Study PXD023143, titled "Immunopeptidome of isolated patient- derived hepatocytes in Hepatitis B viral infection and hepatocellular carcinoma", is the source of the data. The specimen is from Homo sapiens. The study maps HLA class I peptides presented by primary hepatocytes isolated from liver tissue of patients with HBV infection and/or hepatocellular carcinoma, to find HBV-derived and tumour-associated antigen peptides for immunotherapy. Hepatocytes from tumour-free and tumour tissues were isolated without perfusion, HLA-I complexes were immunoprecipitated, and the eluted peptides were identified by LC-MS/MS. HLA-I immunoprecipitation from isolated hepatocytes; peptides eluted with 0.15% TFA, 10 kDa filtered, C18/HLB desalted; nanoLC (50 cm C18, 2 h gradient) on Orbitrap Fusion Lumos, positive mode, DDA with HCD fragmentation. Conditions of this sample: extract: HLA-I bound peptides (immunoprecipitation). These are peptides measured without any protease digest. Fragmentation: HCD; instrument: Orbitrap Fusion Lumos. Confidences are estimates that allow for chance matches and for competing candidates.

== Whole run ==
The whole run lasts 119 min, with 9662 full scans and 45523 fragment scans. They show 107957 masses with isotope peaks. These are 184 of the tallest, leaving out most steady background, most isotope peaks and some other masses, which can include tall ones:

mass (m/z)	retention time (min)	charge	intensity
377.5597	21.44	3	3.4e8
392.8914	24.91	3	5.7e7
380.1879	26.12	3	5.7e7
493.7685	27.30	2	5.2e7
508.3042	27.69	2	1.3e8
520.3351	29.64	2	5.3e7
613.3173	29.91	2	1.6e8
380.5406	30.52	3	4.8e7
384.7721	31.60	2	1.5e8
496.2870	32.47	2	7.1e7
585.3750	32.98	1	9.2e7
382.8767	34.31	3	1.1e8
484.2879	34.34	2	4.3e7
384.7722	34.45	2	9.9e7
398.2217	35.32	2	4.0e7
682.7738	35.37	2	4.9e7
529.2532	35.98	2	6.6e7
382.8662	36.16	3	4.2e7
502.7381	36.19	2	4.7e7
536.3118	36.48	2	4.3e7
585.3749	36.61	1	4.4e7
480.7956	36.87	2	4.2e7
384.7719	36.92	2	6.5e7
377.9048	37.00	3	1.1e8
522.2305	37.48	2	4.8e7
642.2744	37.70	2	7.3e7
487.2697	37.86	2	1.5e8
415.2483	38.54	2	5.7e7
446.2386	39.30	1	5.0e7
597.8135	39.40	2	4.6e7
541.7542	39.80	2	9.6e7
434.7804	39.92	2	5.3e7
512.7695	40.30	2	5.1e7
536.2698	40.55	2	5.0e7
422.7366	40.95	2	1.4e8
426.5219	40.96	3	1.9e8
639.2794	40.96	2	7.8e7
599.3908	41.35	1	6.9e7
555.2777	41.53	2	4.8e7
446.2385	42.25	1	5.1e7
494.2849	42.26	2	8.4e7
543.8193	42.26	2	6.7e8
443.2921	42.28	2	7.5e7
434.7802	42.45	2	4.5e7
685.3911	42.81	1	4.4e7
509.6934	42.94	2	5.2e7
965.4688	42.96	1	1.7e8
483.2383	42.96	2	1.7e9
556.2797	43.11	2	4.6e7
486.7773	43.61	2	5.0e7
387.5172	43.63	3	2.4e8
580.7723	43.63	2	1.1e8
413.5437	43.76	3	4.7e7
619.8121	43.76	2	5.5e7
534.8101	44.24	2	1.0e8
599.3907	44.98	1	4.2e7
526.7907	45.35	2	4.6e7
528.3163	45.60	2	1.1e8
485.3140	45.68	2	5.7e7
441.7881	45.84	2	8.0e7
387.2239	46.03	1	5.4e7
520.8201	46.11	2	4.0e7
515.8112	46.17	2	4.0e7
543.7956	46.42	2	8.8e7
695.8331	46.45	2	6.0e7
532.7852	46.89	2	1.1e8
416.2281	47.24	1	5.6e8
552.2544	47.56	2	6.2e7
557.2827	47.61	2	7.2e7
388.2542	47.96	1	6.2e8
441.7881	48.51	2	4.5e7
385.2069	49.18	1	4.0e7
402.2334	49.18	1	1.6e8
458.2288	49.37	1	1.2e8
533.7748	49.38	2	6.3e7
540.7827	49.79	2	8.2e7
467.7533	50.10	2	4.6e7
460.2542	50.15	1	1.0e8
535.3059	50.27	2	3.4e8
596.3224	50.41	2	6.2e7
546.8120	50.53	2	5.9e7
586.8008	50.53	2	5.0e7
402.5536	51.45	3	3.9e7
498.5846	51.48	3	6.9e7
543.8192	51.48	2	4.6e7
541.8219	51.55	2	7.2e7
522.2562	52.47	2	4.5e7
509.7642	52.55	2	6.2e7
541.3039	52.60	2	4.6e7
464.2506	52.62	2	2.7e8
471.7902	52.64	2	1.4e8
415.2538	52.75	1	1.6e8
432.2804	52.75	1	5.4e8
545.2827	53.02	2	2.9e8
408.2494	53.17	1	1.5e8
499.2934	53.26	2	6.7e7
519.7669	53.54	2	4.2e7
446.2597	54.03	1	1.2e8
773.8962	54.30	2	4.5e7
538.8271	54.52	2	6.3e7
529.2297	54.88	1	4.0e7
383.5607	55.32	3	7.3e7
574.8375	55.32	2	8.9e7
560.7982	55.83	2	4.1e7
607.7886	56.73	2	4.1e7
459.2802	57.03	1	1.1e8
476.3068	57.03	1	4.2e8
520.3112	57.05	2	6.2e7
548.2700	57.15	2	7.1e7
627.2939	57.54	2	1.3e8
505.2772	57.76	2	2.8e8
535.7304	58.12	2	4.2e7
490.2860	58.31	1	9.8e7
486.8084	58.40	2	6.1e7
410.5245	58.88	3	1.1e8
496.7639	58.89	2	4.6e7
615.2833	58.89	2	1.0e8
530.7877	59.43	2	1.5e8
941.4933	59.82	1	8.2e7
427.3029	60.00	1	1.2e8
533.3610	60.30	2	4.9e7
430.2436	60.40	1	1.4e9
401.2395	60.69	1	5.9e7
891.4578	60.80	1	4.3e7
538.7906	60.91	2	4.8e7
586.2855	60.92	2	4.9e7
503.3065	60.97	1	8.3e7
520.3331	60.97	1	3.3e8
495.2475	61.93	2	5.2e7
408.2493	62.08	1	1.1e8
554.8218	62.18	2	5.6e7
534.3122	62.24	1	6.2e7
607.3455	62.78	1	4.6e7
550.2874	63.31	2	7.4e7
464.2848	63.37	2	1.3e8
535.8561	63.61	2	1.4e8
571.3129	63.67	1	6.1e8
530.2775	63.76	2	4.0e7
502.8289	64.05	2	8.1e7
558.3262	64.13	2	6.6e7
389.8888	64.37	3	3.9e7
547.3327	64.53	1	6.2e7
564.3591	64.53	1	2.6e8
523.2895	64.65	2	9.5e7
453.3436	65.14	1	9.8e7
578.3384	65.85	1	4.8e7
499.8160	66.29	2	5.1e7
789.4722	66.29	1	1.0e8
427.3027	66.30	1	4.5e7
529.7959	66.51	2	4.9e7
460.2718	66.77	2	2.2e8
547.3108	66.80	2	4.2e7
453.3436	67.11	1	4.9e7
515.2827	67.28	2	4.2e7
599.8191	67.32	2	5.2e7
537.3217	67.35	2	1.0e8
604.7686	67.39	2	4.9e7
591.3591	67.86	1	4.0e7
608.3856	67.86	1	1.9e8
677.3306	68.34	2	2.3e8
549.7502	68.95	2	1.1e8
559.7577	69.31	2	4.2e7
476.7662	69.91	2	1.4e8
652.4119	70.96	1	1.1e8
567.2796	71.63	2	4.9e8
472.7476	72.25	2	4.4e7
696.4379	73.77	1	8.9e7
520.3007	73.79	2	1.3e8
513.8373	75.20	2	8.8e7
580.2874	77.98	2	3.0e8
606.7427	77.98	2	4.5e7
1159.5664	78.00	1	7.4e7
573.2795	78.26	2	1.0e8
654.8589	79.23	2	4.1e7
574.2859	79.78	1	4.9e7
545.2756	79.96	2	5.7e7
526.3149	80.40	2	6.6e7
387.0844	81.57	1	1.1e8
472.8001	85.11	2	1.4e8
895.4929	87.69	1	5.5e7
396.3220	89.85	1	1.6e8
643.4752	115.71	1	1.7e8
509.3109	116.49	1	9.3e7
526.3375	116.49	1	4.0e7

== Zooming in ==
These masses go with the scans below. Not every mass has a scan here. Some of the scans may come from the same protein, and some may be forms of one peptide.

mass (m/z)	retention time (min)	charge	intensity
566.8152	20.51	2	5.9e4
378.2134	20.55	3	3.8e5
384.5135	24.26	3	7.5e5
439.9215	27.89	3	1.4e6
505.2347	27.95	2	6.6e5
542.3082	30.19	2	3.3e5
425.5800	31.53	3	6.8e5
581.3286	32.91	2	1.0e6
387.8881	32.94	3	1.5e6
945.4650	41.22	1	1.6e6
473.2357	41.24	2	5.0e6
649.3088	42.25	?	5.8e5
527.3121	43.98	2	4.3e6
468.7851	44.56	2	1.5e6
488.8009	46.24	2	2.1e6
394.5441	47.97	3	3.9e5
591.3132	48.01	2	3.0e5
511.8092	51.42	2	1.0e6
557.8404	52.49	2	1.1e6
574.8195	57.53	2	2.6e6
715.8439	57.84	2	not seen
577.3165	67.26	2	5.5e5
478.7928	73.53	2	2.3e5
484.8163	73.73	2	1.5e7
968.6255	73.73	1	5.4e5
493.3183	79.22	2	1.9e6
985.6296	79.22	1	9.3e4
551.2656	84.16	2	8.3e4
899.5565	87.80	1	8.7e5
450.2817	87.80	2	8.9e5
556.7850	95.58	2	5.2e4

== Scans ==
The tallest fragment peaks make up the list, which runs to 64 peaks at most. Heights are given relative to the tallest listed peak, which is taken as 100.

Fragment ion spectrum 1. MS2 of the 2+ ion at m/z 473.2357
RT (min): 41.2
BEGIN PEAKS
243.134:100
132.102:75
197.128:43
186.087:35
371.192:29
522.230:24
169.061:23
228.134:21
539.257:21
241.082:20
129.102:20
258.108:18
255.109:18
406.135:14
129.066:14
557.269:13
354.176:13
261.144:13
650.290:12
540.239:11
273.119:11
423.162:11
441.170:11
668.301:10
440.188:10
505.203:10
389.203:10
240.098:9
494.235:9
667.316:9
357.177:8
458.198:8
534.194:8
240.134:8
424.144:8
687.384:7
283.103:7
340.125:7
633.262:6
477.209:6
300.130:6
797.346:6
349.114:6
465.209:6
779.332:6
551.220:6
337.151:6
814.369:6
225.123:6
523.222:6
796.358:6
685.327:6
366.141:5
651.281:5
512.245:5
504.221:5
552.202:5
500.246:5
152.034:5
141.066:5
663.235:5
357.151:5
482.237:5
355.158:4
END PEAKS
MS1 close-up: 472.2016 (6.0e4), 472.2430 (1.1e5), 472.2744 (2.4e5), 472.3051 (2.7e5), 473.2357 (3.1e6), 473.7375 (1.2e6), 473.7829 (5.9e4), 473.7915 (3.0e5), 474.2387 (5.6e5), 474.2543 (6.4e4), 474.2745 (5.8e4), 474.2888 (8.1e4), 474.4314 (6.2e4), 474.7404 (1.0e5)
Marked peaks: y1 = 132.10; b2-NH3 = 169.06; b2 = 186.09; internal VQ = 228.13; internal QE-H2O = 240.10; y2-H2O = 243.13; internal NGT-H2O = 255.11; internal QE = 258.11; y2 = 261.14; internal NGT = 273.12; b3-NH3 = 283.10; b3 = 300.13; b4-NH3 = 340.13; b4 = 357.15; internal VQE = 357.18; y3-H2O = 371.19; y3 = 389.20; b5-H2O = 440.19; b5-NH3 = 441.17; b5 = 458.20; b6-H2O = 539.26; b6-NH3 = 540.24; b6 = 557.27; b7-H2O = 667.32; b7-NH3 = 668.30; b7 = 685.33; b8-H2O = 796.36; b8-NH3 = 797.35; b8 = 814.37
Candidates, best first:
  GQNGTVQEI (confidence 0.98)

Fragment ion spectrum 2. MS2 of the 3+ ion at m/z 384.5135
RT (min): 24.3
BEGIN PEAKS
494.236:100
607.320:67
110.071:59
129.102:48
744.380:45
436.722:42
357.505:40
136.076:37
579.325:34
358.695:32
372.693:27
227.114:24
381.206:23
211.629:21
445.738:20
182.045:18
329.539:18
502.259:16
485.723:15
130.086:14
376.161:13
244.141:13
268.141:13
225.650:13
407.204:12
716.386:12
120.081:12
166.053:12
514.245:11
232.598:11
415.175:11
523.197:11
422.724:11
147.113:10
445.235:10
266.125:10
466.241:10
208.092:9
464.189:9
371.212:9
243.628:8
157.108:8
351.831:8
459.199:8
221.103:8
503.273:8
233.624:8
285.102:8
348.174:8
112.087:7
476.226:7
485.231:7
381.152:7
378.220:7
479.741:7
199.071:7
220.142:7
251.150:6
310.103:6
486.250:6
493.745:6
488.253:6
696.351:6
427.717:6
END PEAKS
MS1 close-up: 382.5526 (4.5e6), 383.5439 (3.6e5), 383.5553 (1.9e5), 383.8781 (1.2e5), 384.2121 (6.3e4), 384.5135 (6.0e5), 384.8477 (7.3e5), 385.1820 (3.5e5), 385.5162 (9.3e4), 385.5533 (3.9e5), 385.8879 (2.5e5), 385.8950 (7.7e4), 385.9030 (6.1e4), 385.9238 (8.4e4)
Marked peaks: H immonium = 110.07; R-NH3 immonium = 112.09; Y immonium = 136.08; y1 = 166.05; b2-NH3 = 227.11; b2 = 244.14; internal LH = 251.15; internal HQ = 266.13; b6(2+) = 372.69; b3 = 407.20; b7-H2O(2+) = 427.72; b7(2+) = 436.72; a4 = 466.24; b4-H2O = 476.23; b8-NH3(2+) = 485.23; b8(2+) = 493.75; b4 = 494.24; a5 = 579.33; b5 = 607.32; a6 = 716.39; b6 = 744.38
Candidates, best first:
  SRYSLHQNM[Oxidation] (confidence 0.99)

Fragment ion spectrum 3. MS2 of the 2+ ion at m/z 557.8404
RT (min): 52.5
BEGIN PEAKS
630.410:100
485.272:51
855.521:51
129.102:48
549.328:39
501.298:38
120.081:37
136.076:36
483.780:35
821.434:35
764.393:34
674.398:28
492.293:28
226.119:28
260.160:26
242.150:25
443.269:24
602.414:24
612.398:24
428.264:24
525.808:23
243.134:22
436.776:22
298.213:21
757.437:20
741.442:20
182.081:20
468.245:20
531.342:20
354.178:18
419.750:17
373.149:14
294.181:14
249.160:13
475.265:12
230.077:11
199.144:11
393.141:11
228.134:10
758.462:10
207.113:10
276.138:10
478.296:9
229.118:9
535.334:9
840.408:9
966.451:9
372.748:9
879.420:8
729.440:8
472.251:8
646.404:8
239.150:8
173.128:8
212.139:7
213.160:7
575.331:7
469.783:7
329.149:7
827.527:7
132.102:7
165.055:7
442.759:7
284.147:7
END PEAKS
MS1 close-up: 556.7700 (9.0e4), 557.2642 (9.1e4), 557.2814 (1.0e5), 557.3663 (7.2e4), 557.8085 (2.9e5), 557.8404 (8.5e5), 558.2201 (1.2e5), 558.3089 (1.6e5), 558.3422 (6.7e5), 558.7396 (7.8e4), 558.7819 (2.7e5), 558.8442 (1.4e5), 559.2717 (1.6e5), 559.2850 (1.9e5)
Marked peaks: F immonium = 120.08; y1 = 132.10; internal PQ = 226.12; b2-NH3 = 239.15; y2-H2O = 242.15; y2-NH3 = 243.13; y2 = 260.16; internal PQQ = 354.18; b7-NH3(2+) = 419.75; b7(2+) = 428.26; y4-NH3 = 468.25; b8-NH3(2+) = 483.78; y4 = 485.27; b8(2+) = 492.29; b4 = 531.34; prec-NH3(2+) = 549.33; a5 = 602.41; b5-H2O = 612.40; b5 = 630.41; a7 = 827.53; b7 = 855.52
Candidates, best first:
  VRFKVPQQI (confidence 0.99)

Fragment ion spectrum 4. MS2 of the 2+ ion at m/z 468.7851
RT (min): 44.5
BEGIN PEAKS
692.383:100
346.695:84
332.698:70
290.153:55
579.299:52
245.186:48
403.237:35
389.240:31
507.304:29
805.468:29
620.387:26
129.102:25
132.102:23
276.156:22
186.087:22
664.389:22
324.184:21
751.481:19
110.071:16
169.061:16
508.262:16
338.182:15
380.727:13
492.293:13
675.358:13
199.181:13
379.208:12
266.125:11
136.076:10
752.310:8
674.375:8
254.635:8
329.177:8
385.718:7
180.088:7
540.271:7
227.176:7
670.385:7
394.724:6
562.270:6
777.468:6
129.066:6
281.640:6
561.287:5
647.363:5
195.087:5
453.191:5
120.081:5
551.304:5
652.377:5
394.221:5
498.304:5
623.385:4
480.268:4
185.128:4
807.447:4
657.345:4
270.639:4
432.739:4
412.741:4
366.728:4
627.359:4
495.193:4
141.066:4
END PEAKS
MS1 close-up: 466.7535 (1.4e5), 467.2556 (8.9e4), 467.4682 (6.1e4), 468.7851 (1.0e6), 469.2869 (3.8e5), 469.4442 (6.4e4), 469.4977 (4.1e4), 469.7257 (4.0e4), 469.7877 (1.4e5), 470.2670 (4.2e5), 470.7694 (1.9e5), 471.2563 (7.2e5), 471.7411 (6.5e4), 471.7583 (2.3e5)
Marked peaks: H immonium = 110.07; y1 = 132.10; b2-NH3 = 169.06; internal AL = 185.13; b2 = 186.09; internal GH = 195.09; y2-H2O = 227.18; y2 = 245.19; b5(2+) = 254.64; internal GHA = 266.13; b6-NH3(2+) = 281.64; b6(2+) = 290.15; b7-NH3(2+) = 338.18; b7(2+) = 346.70; internal GHAL = 379.21; internal KGHA = 394.22; b8-NH3(2+) = 394.72; b8(2+) = 403.24; a5 = 480.27; b5 = 508.26; a6 = 551.30; b6-H2O = 561.29; b6-NH3 = 562.27; b6 = 579.30; y6 = 623.39; a7 = 664.39; b7-H2O = 674.38; b7-NH3 = 675.36; b7 = 692.38; y7 = 751.48; a8 = 777.47; b8 = 805.47
Candidates, best first:
  GQKGHALLI (confidence 0.99)

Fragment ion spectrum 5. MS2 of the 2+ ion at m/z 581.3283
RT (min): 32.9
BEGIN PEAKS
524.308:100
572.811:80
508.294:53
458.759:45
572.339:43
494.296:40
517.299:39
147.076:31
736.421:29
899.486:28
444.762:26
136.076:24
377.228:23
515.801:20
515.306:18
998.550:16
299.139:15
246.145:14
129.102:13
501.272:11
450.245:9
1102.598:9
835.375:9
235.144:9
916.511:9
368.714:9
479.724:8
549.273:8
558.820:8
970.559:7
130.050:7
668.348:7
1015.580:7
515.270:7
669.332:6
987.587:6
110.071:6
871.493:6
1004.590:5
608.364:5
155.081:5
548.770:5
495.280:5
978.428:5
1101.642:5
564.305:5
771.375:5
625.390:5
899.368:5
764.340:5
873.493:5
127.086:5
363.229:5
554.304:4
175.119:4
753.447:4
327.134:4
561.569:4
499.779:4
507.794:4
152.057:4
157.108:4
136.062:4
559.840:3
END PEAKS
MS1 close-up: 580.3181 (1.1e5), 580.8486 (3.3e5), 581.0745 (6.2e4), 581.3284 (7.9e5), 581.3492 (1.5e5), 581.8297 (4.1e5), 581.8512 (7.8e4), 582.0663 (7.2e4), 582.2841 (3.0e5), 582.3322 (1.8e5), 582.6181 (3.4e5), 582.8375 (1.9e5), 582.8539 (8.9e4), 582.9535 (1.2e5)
Marked peaks: y1-NH3 = 130.05; Y immonium = 136.08; y1 = 147.08; y2 = 246.15; b6-NH3(2+) = 368.71; b6(2+) = 377.23; b7-NH3(2+) = 450.25; b7(2+) = 458.76; b4-H2O = 494.30; b4-NH3 = 495.28; b8-NH3(2+) = 499.78; b8(2+) = 508.29; prec-NH3(2+) = 572.81; b5-NH3 = 608.36; b5 = 625.39; b6-NH3 = 736.42; b6 = 753.45; b7-NH3 = 899.49; b7 = 916.51; a8 = 987.59; b8-NH3 = 998.55; b8 = 1015.58
Candidates, best first:
  RRAQLQYVQ (confidence 0.98)

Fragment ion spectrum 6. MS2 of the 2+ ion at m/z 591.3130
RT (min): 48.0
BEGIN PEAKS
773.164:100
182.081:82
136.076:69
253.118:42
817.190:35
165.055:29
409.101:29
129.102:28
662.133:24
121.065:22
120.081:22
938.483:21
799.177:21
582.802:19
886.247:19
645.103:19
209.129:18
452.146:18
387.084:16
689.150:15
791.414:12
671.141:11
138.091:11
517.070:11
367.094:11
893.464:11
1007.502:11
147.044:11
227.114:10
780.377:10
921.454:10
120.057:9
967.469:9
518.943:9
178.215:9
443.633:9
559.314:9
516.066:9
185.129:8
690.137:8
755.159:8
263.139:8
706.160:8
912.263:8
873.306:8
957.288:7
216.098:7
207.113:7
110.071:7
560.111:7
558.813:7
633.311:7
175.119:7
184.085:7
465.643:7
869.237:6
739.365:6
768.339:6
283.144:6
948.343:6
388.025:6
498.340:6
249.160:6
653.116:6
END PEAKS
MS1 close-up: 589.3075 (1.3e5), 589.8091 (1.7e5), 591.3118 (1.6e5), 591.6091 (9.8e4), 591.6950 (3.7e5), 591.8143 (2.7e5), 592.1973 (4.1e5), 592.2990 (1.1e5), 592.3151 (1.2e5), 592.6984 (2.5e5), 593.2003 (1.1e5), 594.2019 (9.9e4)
Marked peaks: F immonium = 120.08; y1 = 175.12; b2-NH3 = 227.11; prec-NH3(2+) = 582.80; b6 = 633.31; b7 = 780.38; y7 = 791.41; b8 = 893.46; y8-NH3 = 921.45; y8 = 938.48; b9 = 1007.50
Candidates, best first:
  SRFGNAFLNR (confidence 0.90)

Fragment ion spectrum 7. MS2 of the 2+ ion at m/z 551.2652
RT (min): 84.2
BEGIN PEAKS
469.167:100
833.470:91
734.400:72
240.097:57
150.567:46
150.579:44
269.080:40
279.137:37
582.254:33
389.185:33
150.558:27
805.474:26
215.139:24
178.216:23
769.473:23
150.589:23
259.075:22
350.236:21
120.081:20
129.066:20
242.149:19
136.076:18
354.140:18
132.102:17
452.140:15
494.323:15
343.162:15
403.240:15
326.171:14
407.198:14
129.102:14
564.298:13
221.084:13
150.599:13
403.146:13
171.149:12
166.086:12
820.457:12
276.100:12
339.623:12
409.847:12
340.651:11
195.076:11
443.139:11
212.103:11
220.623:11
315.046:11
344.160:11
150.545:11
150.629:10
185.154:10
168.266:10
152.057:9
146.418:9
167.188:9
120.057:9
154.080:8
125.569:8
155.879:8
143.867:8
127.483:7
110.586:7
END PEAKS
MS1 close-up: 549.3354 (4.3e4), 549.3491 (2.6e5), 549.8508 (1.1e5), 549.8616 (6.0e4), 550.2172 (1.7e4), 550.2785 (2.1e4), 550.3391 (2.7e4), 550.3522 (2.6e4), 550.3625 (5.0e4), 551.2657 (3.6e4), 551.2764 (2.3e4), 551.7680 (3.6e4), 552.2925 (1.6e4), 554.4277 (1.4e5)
Marked peaks: y1 = 132.10; a2 = 212.10; y2-CH4SO = 215.14; b2 = 240.10; y2 = 279.14; internal NDL = 343.16; b3 = 354.14; y3-H2O = 389.19; y3 = 407.20; b4-NH3 = 452.14; b4 = 469.17; b5 = 582.25
Candidates, best first:
  [Gln->pyro-Glu]-QQNDLLQM[Oxidation]I (confidence 0.99)

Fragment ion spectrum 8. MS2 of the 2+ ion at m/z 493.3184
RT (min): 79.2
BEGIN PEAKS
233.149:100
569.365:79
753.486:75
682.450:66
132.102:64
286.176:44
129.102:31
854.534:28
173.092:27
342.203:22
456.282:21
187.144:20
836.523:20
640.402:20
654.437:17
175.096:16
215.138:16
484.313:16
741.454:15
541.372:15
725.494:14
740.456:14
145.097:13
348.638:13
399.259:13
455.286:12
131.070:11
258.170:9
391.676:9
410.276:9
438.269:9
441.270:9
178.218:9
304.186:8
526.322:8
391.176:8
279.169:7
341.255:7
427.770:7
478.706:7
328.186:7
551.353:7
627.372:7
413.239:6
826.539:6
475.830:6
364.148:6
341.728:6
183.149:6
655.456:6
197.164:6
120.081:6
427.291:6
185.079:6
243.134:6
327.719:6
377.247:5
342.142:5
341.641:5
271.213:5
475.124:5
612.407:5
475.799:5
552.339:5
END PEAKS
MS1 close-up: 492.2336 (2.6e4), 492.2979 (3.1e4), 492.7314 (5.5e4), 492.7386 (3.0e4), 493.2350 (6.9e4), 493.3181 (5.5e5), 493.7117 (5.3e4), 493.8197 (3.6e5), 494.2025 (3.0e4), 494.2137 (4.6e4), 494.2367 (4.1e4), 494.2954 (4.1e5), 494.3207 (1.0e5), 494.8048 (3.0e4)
Marked peaks: y1 = 132.10; internal AT-CO = 145.10; internal AT = 173.09; y2-H2O = 215.14; y2 = 233.15; y3-H2O = 286.18; y3 = 304.19; internal VLD = 328.19; b3 = 341.26; b6(2+) = 341.73; internal LDI = 342.20; b7(2+) = 377.25; y4-H2O = 399.26; internal DIIA = 413.24; b8(2+) = 427.77; b4-H2O = 438.27; internal VLDI = 441.27; internal LDII = 455.29; b4 = 456.28; prec-H2O(2+) = 484.31; a5 = 541.37; b5-H2O = 551.35; b5-NH3 = 552.34; b5 = 569.37; y6-H2O = 627.37; b6 = 682.45; a7 = 725.49; y7-H2O = 740.46; b7 = 753.49; a8 = 826.54; b8-H2O = 836.52; b8 = 854.53
Candidates, best first:
  KVLDIIATI (confidence 0.99)

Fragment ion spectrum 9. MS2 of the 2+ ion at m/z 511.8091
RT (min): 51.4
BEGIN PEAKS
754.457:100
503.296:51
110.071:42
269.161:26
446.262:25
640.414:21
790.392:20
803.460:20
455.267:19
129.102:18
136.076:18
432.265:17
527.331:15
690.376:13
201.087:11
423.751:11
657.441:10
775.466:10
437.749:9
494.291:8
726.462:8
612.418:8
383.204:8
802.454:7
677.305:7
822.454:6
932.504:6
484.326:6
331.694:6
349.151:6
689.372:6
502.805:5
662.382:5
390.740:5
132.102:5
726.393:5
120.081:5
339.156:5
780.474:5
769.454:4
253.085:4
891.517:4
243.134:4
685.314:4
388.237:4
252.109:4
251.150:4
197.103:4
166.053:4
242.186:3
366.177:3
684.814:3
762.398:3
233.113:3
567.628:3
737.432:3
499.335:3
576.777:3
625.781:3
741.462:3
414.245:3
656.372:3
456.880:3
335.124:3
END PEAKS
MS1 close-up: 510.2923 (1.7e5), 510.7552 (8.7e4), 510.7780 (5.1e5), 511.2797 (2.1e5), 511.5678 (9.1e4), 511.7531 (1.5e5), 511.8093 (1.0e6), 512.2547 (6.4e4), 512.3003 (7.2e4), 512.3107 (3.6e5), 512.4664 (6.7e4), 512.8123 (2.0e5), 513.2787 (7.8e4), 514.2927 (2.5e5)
Marked peaks: H immonium = 110.07; y1 = 132.10; b2-NH3 = 197.10; y2-H2O = 251.15; internal NH = 252.11; y2 = 269.16; y3-NH3 = 366.18; y3 = 383.20; b4 = 414.25; b8-NH3(2+) = 437.75; b8(2+) = 446.26; a5 = 499.34; prec-H2O(2+) = 502.81; prec-NH3(2+) = 503.30; b5 = 527.33; a6 = 612.42; b6 = 640.41; a7 = 726.46; b7-NH3 = 737.43; b7 = 754.46; b8 = 891.52
Candidates, best first:
  GRSLIINHL (confidence 0.85)
  REKILNHL (confidence 0.15)

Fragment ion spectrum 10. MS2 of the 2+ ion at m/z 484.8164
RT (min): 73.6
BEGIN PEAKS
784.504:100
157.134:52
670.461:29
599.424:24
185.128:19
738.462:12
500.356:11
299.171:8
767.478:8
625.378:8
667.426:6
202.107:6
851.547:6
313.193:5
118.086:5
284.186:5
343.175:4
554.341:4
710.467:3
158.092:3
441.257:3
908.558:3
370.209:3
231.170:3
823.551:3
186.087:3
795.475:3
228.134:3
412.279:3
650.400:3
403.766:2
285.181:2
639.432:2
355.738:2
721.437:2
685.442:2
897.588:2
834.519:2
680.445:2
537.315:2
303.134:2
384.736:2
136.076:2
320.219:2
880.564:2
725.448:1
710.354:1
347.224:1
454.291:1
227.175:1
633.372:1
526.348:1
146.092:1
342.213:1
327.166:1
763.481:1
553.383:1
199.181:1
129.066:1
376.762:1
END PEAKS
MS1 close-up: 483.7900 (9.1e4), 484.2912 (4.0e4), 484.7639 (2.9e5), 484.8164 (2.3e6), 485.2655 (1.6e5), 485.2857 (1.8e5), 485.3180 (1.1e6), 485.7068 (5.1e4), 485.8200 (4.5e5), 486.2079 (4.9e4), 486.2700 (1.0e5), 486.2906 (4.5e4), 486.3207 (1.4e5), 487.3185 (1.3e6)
Marked peaks: y1 = 118.09; a2 = 157.13; internal NA-CO = 158.09; b2 = 185.13; internal NA = 186.09; internal LL-CO = 199.18; internal LL = 227.18; internal LN = 228.13; y2 = 231.17; b3 = 299.17; b6(2+) = 313.19; a4 = 342.21; b4 = 370.21; internal NAVR = 441.26; y4 = 500.36; y5 = 599.42; b6 = 625.38; y6 = 670.46; a7 = 710.47; b7-NH3 = 721.44; b7 = 738.46; y7-NH3 = 767.48; y7 = 784.50; a8 = 823.55; b8-NH3 = 834.52; b8 = 851.55; y8-NH3 = 880.56; y8 = 897.59
Candidates, best first:
  ALNAVRLLV (confidence 0.99)

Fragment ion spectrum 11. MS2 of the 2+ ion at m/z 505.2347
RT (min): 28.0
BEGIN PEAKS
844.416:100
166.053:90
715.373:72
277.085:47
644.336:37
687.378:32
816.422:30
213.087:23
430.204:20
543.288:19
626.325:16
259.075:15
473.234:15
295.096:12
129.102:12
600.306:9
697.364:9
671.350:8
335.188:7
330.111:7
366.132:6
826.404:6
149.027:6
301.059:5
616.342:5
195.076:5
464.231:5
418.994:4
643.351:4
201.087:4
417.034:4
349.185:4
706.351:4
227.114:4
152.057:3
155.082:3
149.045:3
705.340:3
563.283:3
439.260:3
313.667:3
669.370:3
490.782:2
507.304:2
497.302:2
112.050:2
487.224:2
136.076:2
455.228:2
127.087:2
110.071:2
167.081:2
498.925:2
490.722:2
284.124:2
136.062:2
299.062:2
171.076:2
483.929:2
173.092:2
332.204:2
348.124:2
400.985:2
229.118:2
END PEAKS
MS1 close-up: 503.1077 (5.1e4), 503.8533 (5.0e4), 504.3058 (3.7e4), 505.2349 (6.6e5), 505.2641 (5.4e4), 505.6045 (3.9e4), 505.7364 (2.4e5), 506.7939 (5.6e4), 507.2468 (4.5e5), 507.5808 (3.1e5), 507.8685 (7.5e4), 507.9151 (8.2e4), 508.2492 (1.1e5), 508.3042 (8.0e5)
Marked peaks: internal TA-H2O = 155.08; y1 = 166.05; internal TA = 173.09; internal AE = 201.09; b2-NH3 = 227.11; internal DL = 229.12; y2-H2O = 277.09; y2 = 295.10; b6-H2O(2+) = 313.67; y3-H2O = 348.12; b7-H2O(2+) = 349.19; y3 = 366.13; b4 = 430.20; prec-CH4SO(2+) = 473.23; b5 = 543.29; a6 = 616.34; b6-H2O = 626.33; b6 = 644.34; a7 = 687.38; b7-H2O = 697.36; b7 = 715.37; a8 = 816.42; b8-H2O = 826.40; b8 = 844.42
Candidates, best first:
  SRADLTAEM[Oxidation] (confidence 0.99)

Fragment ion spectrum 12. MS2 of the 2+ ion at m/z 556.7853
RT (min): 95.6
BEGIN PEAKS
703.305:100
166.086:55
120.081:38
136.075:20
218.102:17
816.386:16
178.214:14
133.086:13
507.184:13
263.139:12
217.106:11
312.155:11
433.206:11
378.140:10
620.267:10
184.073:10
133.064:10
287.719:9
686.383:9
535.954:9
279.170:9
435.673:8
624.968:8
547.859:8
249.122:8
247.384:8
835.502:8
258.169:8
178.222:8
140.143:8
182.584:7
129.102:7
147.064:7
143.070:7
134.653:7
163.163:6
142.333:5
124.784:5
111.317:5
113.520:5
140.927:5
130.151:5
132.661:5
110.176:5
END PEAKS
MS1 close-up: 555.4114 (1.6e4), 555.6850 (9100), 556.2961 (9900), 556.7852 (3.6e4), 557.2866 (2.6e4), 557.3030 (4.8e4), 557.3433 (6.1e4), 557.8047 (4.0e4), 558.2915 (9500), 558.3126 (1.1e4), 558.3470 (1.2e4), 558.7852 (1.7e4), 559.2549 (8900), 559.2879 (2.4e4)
Marked peaks: F immonium = 120.08; y1 = 166.09; y2 = 279.17; b3 = 378.14; b4 = 507.18; b5 = 620.27; b6-H2O = 703.31; b7-H2O = 816.39
Candidates, best first:
  [Gln->pyro-Glu]-QHEELTLLF (confidence 0.95)

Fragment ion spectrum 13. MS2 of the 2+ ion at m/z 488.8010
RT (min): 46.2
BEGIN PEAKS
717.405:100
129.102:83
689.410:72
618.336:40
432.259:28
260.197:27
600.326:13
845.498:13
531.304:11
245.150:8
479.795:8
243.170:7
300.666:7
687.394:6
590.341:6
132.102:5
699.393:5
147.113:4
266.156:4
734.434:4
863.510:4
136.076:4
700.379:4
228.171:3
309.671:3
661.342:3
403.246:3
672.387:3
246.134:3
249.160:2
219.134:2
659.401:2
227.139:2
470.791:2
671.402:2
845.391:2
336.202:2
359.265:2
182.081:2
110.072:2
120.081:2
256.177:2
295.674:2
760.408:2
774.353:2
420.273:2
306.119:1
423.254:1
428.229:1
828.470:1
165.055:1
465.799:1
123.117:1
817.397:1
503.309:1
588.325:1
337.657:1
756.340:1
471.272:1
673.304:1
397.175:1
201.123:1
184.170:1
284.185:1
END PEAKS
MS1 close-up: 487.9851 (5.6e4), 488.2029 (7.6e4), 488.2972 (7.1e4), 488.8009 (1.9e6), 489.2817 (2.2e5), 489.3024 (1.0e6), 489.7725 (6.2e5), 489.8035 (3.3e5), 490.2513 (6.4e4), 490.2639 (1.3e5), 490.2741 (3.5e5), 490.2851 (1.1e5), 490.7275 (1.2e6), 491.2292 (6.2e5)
Marked peaks: F immonium = 120.08; y1 = 132.10; internal VK = 228.17; y2-NH3 = 243.17; b2 = 256.18; y2 = 260.20; b4(2+) = 266.16; b5-H2O(2+) = 300.67; b5(2+) = 309.67; y3 = 359.27; b3 = 403.25; b7(2+) = 423.25; prec-H2O(2+) = 479.80; a4 = 503.31; b4 = 531.30; a5 = 590.34; b5-H2O = 600.33; b5 = 618.34; a6 = 689.41; b6-H2O = 699.39; b6-NH3 = 700.38; b6 = 717.41; b7-NH3 = 828.47; b7 = 845.50
Candidates, best first:
  RVFQSVKI (confidence 0.99)

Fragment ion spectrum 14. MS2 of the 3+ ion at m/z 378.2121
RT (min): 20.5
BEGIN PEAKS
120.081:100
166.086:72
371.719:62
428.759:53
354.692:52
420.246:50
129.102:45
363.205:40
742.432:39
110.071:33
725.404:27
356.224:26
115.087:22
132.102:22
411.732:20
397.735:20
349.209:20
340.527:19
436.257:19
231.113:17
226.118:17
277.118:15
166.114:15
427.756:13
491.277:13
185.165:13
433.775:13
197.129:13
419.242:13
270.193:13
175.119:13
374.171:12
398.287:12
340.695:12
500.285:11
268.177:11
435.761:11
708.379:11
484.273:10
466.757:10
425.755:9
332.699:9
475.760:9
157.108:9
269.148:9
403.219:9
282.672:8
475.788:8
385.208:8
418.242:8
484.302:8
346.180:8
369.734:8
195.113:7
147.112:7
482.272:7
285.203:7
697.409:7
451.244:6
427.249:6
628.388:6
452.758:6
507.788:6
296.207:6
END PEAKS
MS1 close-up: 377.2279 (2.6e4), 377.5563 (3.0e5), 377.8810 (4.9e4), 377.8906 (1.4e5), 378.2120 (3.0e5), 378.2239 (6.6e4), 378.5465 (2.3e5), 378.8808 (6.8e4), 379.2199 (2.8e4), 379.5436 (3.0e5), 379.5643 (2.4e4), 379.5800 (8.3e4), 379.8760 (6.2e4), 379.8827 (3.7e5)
Marked peaks: F immonium = 120.08; y1 = 166.09; internal PQ = 226.12; b2-NH3 = 268.18; y2-NH3 = 277.12; b2 = 285.20; b6-NH3(2+) = 363.21; b6(2+) = 371.72; y3-NH3 = 374.17; b7-NH3(2+) = 411.73; b7(2+) = 420.25; b8-NH3(2+) = 475.76; b8(2+) = 484.27; b5 = 628.39; b6-NH3 = 725.40; b6 = 742.43
Candidates, best first:
  KRKTNNPQF (confidence 0.99)

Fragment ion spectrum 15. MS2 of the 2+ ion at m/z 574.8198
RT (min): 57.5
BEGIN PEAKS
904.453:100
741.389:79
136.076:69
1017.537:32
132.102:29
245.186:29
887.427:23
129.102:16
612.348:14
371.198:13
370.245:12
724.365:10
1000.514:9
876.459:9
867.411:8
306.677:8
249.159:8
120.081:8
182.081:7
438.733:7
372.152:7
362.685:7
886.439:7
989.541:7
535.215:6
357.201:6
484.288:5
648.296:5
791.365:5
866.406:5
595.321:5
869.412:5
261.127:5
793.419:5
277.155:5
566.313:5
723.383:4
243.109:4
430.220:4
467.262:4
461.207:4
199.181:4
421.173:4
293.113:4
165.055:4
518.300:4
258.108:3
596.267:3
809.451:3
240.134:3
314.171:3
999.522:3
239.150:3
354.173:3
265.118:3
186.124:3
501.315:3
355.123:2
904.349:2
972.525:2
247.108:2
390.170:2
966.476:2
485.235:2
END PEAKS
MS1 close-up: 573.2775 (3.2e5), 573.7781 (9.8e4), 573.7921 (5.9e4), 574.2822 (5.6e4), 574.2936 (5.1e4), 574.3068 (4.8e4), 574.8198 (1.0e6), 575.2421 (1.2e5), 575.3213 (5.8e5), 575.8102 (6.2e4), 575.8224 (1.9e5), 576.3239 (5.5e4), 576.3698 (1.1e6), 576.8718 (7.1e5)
Marked peaks: y1 = 132.10; Y immonium = 136.08; b2-H2O = 239.15; b2-NH3 = 240.13; internal NQ = 243.11; y2 = 245.19; internal YL-CO = 249.16; internal QE = 258.11; internal EY-CO = 265.12; internal YL = 277.16; internal EY = 293.11; b5(2+) = 306.68; b6-NH3(2+) = 362.69; b3 = 370.25; b6(2+) = 371.20; internal NQE = 372.15; internal QEY = 421.17; b4-NH3 = 467.26; b4 = 484.29; internal INQE = 485.24; internal NQEY = 535.22; b5-NH3 = 595.32; b5 = 612.35; b6-H2O = 723.38; b6-NH3 = 724.37; b6 = 741.39; a7 = 876.46; b7-H2O = 886.44; b7-NH3 = 887.43; b7 = 904.45; a8 = 989.54; b8-H2O = 999.52; b8-NH3 = 1000.51; b8 = 1017.54
Candidates, best first:
  KQINQEYLI (confidence 0.99)

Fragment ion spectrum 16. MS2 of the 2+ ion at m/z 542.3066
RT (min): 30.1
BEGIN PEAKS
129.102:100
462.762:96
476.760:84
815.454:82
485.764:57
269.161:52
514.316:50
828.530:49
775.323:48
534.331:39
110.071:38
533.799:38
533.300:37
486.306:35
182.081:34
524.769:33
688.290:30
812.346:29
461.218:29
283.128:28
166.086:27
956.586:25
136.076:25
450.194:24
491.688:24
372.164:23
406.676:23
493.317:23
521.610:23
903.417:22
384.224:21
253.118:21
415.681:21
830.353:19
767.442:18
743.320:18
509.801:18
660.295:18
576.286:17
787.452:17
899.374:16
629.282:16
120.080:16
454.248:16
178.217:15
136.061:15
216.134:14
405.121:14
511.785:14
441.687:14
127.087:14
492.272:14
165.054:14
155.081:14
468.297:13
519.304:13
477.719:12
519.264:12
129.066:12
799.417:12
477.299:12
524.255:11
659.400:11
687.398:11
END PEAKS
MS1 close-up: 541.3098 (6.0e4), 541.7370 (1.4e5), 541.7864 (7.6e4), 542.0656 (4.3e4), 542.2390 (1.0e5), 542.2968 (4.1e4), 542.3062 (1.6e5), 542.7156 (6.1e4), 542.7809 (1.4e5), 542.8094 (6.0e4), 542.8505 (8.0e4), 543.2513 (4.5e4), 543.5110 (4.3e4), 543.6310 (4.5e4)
Marked peaks: H immonium = 110.07; F immonium = 120.08; y2 = 269.16; b8(2+) = 476.76; prec-H2O(2+) = 533.30; prec-NH3(2+) = 533.80; a6 = 659.40; b6 = 687.40; y7 = 799.42; b7 = 815.45
Candidates, best first:
  KRFPSAQHL (confidence 0.75)
  another sequence or form (confidence 0.25)

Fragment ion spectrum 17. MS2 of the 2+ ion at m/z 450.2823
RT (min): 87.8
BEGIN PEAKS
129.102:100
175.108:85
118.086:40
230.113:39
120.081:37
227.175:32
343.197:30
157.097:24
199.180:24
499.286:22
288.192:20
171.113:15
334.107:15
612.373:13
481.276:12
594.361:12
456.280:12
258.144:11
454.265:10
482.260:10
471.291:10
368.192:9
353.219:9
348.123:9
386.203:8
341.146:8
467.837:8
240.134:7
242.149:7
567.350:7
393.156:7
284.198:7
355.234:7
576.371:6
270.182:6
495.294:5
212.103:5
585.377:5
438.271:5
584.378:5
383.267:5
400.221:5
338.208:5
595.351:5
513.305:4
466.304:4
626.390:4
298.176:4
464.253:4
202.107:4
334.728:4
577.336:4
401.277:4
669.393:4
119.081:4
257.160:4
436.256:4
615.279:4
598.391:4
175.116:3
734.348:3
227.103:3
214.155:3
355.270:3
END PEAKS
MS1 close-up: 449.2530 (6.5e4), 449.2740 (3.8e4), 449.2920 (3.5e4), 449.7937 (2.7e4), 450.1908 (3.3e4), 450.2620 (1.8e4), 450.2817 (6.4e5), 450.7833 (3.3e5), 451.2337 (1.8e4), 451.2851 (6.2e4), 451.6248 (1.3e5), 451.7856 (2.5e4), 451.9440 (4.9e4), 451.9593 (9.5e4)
Marked peaks: y1 = 118.09; a2 = 129.10; b2 = 157.10; internal LG = 171.11; y2 = 175.11; internal IL-CO = 199.18; internal TQ-H2O = 212.10; internal QI-CO = 214.16; internal IL = 227.18; internal TQ = 230.11; b3-H2O = 240.13; internal QI = 242.15; b3 = 258.14; y3-H2O = 270.18; internal LLG = 284.20; y3 = 288.19; internal TQI = 343.20; internal QIL = 355.23; b4-H2O = 368.19; y4-H2O = 383.27; b4 = 386.20; y4 = 401.28; internal TQIL = 456.28; a5 = 471.29; b5-H2O = 481.28; b5-NH3 = 482.26; b5 = 499.29; a6 = 584.38; b6-H2O = 594.36; b6 = 612.37
Candidates, best first:
  GVTQILLGV (confidence 0.99)

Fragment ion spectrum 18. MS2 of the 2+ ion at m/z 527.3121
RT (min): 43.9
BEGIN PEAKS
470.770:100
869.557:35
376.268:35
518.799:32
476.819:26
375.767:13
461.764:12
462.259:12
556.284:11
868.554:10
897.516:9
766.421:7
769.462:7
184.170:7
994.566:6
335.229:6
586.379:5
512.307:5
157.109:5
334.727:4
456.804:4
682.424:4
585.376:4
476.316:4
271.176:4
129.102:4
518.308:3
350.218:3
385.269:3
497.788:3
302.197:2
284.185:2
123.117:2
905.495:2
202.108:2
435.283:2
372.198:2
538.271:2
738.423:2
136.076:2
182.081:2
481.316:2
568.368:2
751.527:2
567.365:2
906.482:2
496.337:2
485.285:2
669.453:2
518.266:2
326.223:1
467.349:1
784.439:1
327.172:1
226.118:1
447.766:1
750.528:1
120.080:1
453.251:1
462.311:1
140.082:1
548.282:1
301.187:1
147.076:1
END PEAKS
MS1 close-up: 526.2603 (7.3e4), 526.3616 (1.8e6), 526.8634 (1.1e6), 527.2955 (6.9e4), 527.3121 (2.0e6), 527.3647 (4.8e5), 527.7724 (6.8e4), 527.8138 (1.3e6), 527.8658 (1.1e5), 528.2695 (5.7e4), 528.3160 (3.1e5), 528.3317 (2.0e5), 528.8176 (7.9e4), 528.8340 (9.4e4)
Marked peaks: y2-NH3 = 271.18; y5-H2O(2+) = 284.19; b6(2+) = 327.17; b3 = 372.20; b8-NH3(2+) = 453.25; b8(2+) = 461.76; y4-NH3 = 481.32; prec-H2O(2+) = 518.31; prec-NH3(2+) = 518.80; b5-H2O = 538.27; b5 = 556.28; y5-H2O = 567.37; y5 = 585.38; y6 = 682.42; a7 = 738.42; b7 = 766.42; y7 = 769.46; y8 = 897.52; b8-NH3 = 905.50
Candidates, best first:
  RQSPSPLRL (confidence 0.99)

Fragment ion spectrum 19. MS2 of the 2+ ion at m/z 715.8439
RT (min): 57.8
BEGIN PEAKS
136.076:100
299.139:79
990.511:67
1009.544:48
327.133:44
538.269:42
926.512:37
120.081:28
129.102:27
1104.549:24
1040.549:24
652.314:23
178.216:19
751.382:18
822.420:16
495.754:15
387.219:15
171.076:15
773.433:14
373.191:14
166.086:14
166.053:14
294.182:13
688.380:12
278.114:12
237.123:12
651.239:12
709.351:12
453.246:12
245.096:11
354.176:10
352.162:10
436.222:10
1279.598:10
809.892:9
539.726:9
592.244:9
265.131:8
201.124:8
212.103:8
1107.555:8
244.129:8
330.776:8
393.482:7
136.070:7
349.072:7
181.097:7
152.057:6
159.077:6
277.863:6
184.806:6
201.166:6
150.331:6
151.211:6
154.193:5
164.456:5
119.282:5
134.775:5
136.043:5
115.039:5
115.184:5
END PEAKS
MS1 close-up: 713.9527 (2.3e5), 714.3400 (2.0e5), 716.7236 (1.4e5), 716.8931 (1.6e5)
Marked peaks: F immonium = 120.08; Y immonium = 136.08; y1 = 166.09; internal NP = 212.10; internal PM[Oxidation] = 245.10; internal YN = 278.11; y2 = 294.18; a2 = 299.14; b2 = 327.13; internal NPAA = 354.18; internal PM[Oxidation]K = 373.19; internal PAAVN = 453.25; y9(2+) = 495.75; y4 = 538.27; b5-NH3 = 592.24; y5 = 652.31; y6 = 751.38; y7 = 822.42; y9-CH4SO = 926.51; y9 = 990.51; y10-CH4SO = 1040.55; y10 = 1104.55
Candidates, best first:
  YYNPAAVNPM[Oxidation]KF (confidence 0.99)

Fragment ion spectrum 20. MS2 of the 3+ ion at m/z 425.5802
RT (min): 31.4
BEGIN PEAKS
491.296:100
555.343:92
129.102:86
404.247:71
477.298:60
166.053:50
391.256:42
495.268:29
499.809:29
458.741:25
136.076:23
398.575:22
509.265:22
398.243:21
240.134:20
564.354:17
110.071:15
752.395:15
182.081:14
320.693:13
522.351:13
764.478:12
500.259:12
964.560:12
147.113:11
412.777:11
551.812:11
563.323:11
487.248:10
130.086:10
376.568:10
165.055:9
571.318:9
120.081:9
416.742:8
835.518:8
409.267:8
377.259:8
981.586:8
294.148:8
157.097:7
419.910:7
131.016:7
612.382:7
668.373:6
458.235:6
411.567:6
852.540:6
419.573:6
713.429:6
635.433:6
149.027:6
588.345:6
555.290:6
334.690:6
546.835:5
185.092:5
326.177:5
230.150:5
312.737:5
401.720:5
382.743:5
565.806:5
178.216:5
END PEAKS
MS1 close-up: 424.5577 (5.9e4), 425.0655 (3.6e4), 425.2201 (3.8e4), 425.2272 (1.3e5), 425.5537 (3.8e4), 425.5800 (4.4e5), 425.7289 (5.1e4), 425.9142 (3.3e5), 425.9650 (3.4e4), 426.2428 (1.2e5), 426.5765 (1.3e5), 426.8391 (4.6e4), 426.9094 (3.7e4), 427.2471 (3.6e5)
Marked peaks: y1 = 166.05; y2-CH4SO = 230.15; y2 = 294.15; b6-NH3(2+) = 382.74; b6(2+) = 391.26; prec-CH4SO(3+) = 404.25; b3-NH3 = 409.27; prec-H2O(3+) = 419.57; prec-H2O(3+) M+1 = 419.91; b8(2+) = 491.30; b4-NH3 = 522.35; b9-NH3(2+) = 546.84; b9(2+) = 555.34; b5-NH3 = 635.43; b6-NH3 = 764.48; b7-NH3 = 835.52; b7 = 852.54; b8-NH3 = 964.56; b8 = 981.59
Candidates, best first:
  RRIILEAEKM[Oxidation] (confidence 0.90)

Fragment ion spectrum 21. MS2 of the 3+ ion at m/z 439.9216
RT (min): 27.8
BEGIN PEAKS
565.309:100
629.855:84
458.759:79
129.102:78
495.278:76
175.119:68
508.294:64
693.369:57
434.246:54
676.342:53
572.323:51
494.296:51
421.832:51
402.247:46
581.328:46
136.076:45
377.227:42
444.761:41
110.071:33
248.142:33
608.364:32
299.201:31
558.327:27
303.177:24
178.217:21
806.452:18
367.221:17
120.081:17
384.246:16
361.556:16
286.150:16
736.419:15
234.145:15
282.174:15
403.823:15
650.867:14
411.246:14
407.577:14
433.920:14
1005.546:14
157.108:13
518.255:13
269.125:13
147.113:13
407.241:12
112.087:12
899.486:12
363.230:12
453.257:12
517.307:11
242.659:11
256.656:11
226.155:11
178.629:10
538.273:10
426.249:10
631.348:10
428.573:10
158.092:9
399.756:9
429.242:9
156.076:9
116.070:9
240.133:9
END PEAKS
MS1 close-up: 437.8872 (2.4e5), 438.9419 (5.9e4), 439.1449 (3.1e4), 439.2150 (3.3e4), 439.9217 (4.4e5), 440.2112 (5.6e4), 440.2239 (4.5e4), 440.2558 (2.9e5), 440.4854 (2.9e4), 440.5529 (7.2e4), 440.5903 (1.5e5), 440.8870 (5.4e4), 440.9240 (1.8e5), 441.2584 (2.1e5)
Relative to scan 5, this peptide measures about 156.10 Da heavier. Recurring here: that scan's b6(2+), b7(2+) and b8(2+). Shifted by that mass: that scan's y1 to 303.18 (y2 here), y2 to 402.25 (y3 here).
Marked peaks: R-NH3 immonium = 112.09; Y immonium = 136.08; b2(2+) = 157.11; y1-NH3 = 158.09; y1 = 175.12; b4-NH3(2+) = 248.14; b4(2+) = 256.66; y2-NH3 = 286.15; y2 = 303.18; b3-NH3 = 367.22; b6(2+) = 377.23; b3 = 384.25; y3 = 402.25; prec-H2O(3+) = 433.92; prec-NH3(3+) = 434.25; b7(2+) = 458.76; b4-H2O = 494.30; b4-NH3 = 495.28; b8(2+) = 508.29; y4 = 565.31; b9(2+) = 572.32; y9(2+) = 581.33; b5-NH3 = 608.36; y5-NH3 = 676.34; y5 = 693.37; b6-NH3 = 736.42; y6 = 806.45; b7-NH3 = 899.49; y8 = 1005.55
Candidates, best first:
  RRAQLQYVQR (confidence 0.99)

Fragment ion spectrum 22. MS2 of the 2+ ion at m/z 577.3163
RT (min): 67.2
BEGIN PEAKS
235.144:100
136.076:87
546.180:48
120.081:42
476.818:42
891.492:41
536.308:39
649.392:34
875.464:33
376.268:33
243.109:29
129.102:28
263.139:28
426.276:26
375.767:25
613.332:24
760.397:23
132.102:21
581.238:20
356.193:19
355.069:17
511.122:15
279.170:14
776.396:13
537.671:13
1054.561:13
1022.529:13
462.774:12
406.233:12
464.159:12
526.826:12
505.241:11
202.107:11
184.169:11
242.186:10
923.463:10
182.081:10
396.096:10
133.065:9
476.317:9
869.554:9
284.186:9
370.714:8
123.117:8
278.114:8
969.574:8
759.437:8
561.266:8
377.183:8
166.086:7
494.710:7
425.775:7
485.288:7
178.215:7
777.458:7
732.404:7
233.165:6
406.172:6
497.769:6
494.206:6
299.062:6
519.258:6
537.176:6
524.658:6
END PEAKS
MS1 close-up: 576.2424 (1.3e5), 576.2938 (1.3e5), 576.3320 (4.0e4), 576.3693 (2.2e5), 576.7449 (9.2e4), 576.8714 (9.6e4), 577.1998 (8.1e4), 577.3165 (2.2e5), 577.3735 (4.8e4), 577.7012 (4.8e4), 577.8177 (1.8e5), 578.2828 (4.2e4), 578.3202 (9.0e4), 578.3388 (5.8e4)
Marked peaks: F immonium = 120.08; y1 = 132.10; Y immonium = 136.08; a2 = 235.14; internal IK = 242.19; internal NQ = 243.11; b2 = 263.14; internal YN = 278.11; y2 = 279.17; internal NQI = 356.19; b3 = 377.18; internal YNQ = 406.17; b4 = 505.24; internal YNQI = 519.26; y4 = 536.31; y5 = 649.39; y6-H2O = 759.44; y6 = 777.46; b7 = 875.46; y7 = 891.49; b8 = 1022.53; y8 = 1054.56
Candidates, best first:
  VYNQIKEFI (confidence 0.99)

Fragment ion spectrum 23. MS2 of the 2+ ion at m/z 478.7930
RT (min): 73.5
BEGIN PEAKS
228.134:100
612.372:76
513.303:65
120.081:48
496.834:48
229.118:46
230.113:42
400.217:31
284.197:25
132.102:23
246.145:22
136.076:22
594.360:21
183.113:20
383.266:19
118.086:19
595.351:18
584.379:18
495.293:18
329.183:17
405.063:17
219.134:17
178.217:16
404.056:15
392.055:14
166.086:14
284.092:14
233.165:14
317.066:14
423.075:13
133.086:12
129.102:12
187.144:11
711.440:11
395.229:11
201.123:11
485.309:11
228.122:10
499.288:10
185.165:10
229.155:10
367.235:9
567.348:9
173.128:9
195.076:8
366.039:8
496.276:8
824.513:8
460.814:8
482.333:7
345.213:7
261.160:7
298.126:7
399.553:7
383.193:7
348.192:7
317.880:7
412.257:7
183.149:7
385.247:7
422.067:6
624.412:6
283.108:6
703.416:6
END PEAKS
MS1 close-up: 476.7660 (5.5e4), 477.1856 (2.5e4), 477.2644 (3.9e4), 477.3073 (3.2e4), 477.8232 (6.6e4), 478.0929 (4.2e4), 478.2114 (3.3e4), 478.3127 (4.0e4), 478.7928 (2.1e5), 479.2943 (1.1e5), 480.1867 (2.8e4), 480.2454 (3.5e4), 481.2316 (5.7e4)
Marked peaks: y1 = 118.09; y2-H2O = 228.13; y2-NH3 = 229.12; b2 = 230.11; y2 = 246.15; internal VAL = 284.20; b3 = 329.18; y3 = 345.21; b4-NH3 = 383.19; internal VALV = 383.27; b4 = 400.22; internal QVAL = 412.26; a5 = 485.31; b5-H2O = 495.29; b5-NH3 = 496.28; b5 = 513.30; a6 = 584.38; b6-H2O = 594.36; b6 = 612.37; b7 = 711.44
Candidates, best first:
  TQVALVVQV (confidence 0.99)

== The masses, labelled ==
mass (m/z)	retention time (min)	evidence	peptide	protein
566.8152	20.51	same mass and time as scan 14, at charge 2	KRKTNNPQF	RASA3
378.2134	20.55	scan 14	KRKTNNPQF	RASA3
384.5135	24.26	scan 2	SRYSLHQNM[Oxidation]	ABHD6
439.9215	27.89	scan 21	RRAQLQYVQR	GMIP
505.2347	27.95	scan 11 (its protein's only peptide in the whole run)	SRADLTAEM[Oxidation]	CDC42EP4 (rests on one peptide)
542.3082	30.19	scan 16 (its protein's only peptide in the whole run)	KRFPSAQHL (uncertain)	BEST1, if the peptide is right (rests on one peptide)
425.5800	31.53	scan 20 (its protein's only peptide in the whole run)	RRIILEAEKM[Oxidation]	RHEB (rests on one peptide)
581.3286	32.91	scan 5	RRAQLQYVQ	GMIP
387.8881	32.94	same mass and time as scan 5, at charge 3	RRAQLQYVQ	GMIP
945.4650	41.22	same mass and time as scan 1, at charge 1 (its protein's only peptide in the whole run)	GQNGTVQEI	KHSRP (rests on one peptide)
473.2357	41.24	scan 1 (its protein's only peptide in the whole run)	GQNGTVQEI	KHSRP (rests on one peptide)
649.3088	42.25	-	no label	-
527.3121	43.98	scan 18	RQSPSPLRL	PDLIM2
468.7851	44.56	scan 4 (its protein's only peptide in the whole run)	GQKGHALLI	GALK1 (rests on one peptide)
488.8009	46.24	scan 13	RVFQSVKI	RASA3
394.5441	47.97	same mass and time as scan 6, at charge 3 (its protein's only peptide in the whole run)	SRFGNAFLNR	EHD4 (rests on one peptide)
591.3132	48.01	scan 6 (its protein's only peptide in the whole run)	SRFGNAFLNR	EHD4 (rests on one peptide)
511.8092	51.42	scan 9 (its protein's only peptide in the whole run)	GRSLIINHL	TTC12 (rests on one peptide)
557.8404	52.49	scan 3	VRFKVPQQI	ABHD6
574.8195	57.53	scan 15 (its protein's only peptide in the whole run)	KQINQEYLI	TPRKB (rests on one peptide)
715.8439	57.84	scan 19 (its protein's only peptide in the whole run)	YYNPAAVNPM[Oxidation]KF	RSRC2 (rests on one peptide)
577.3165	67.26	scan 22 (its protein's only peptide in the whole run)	VYNQIKEFI	EXOC6B (rests on one peptide)
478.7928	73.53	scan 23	TQVALVVQV	HEXB
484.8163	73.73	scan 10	ALNAVRLLV	NHERF1
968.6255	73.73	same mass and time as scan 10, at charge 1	ALNAVRLLV	NHERF1
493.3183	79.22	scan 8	KVLDIIATI	HEXB
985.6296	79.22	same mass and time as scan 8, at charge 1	KVLDIIATI	HEXB
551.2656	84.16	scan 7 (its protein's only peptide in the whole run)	[Gln->pyro-Glu]-QQNDLLQM[Oxidation]I	NAIF1 (rests on one peptide)
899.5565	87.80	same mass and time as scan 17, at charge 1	GVTQILLGV	TMEM176B
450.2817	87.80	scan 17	GVTQILLGV	TMEM176B
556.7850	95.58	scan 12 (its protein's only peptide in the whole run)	[Gln->pyro-Glu]-QHEELTLLF	ANGPTL8 (rests on one peptide)

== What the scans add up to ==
- Scans 2 and 3: 2 peptides of Monoacylglycerol lipase ABHD6 (ABHD6, Q9BV23). These scans cover residues 220-228 and 255-263 of its 337 residues.
- Scans 5 and 21: 2 peptides of GEM-interacting protein (GMIP, Q9P107). These scans cover residues 214-223 of its 970 residues.
- Scans 8 and 23: 2 peptides of Beta-hexosaminidase subunit beta (HEXB, P07686). These scans cover residues 31-39 and 390-398 of its 556 residues.
- Scans 13 and 14: 2 peptides of Ras GTPase-activating protein 3 (RASA3, Q14644). These scans cover residues 9-16 and 186-194 of its 834 residues.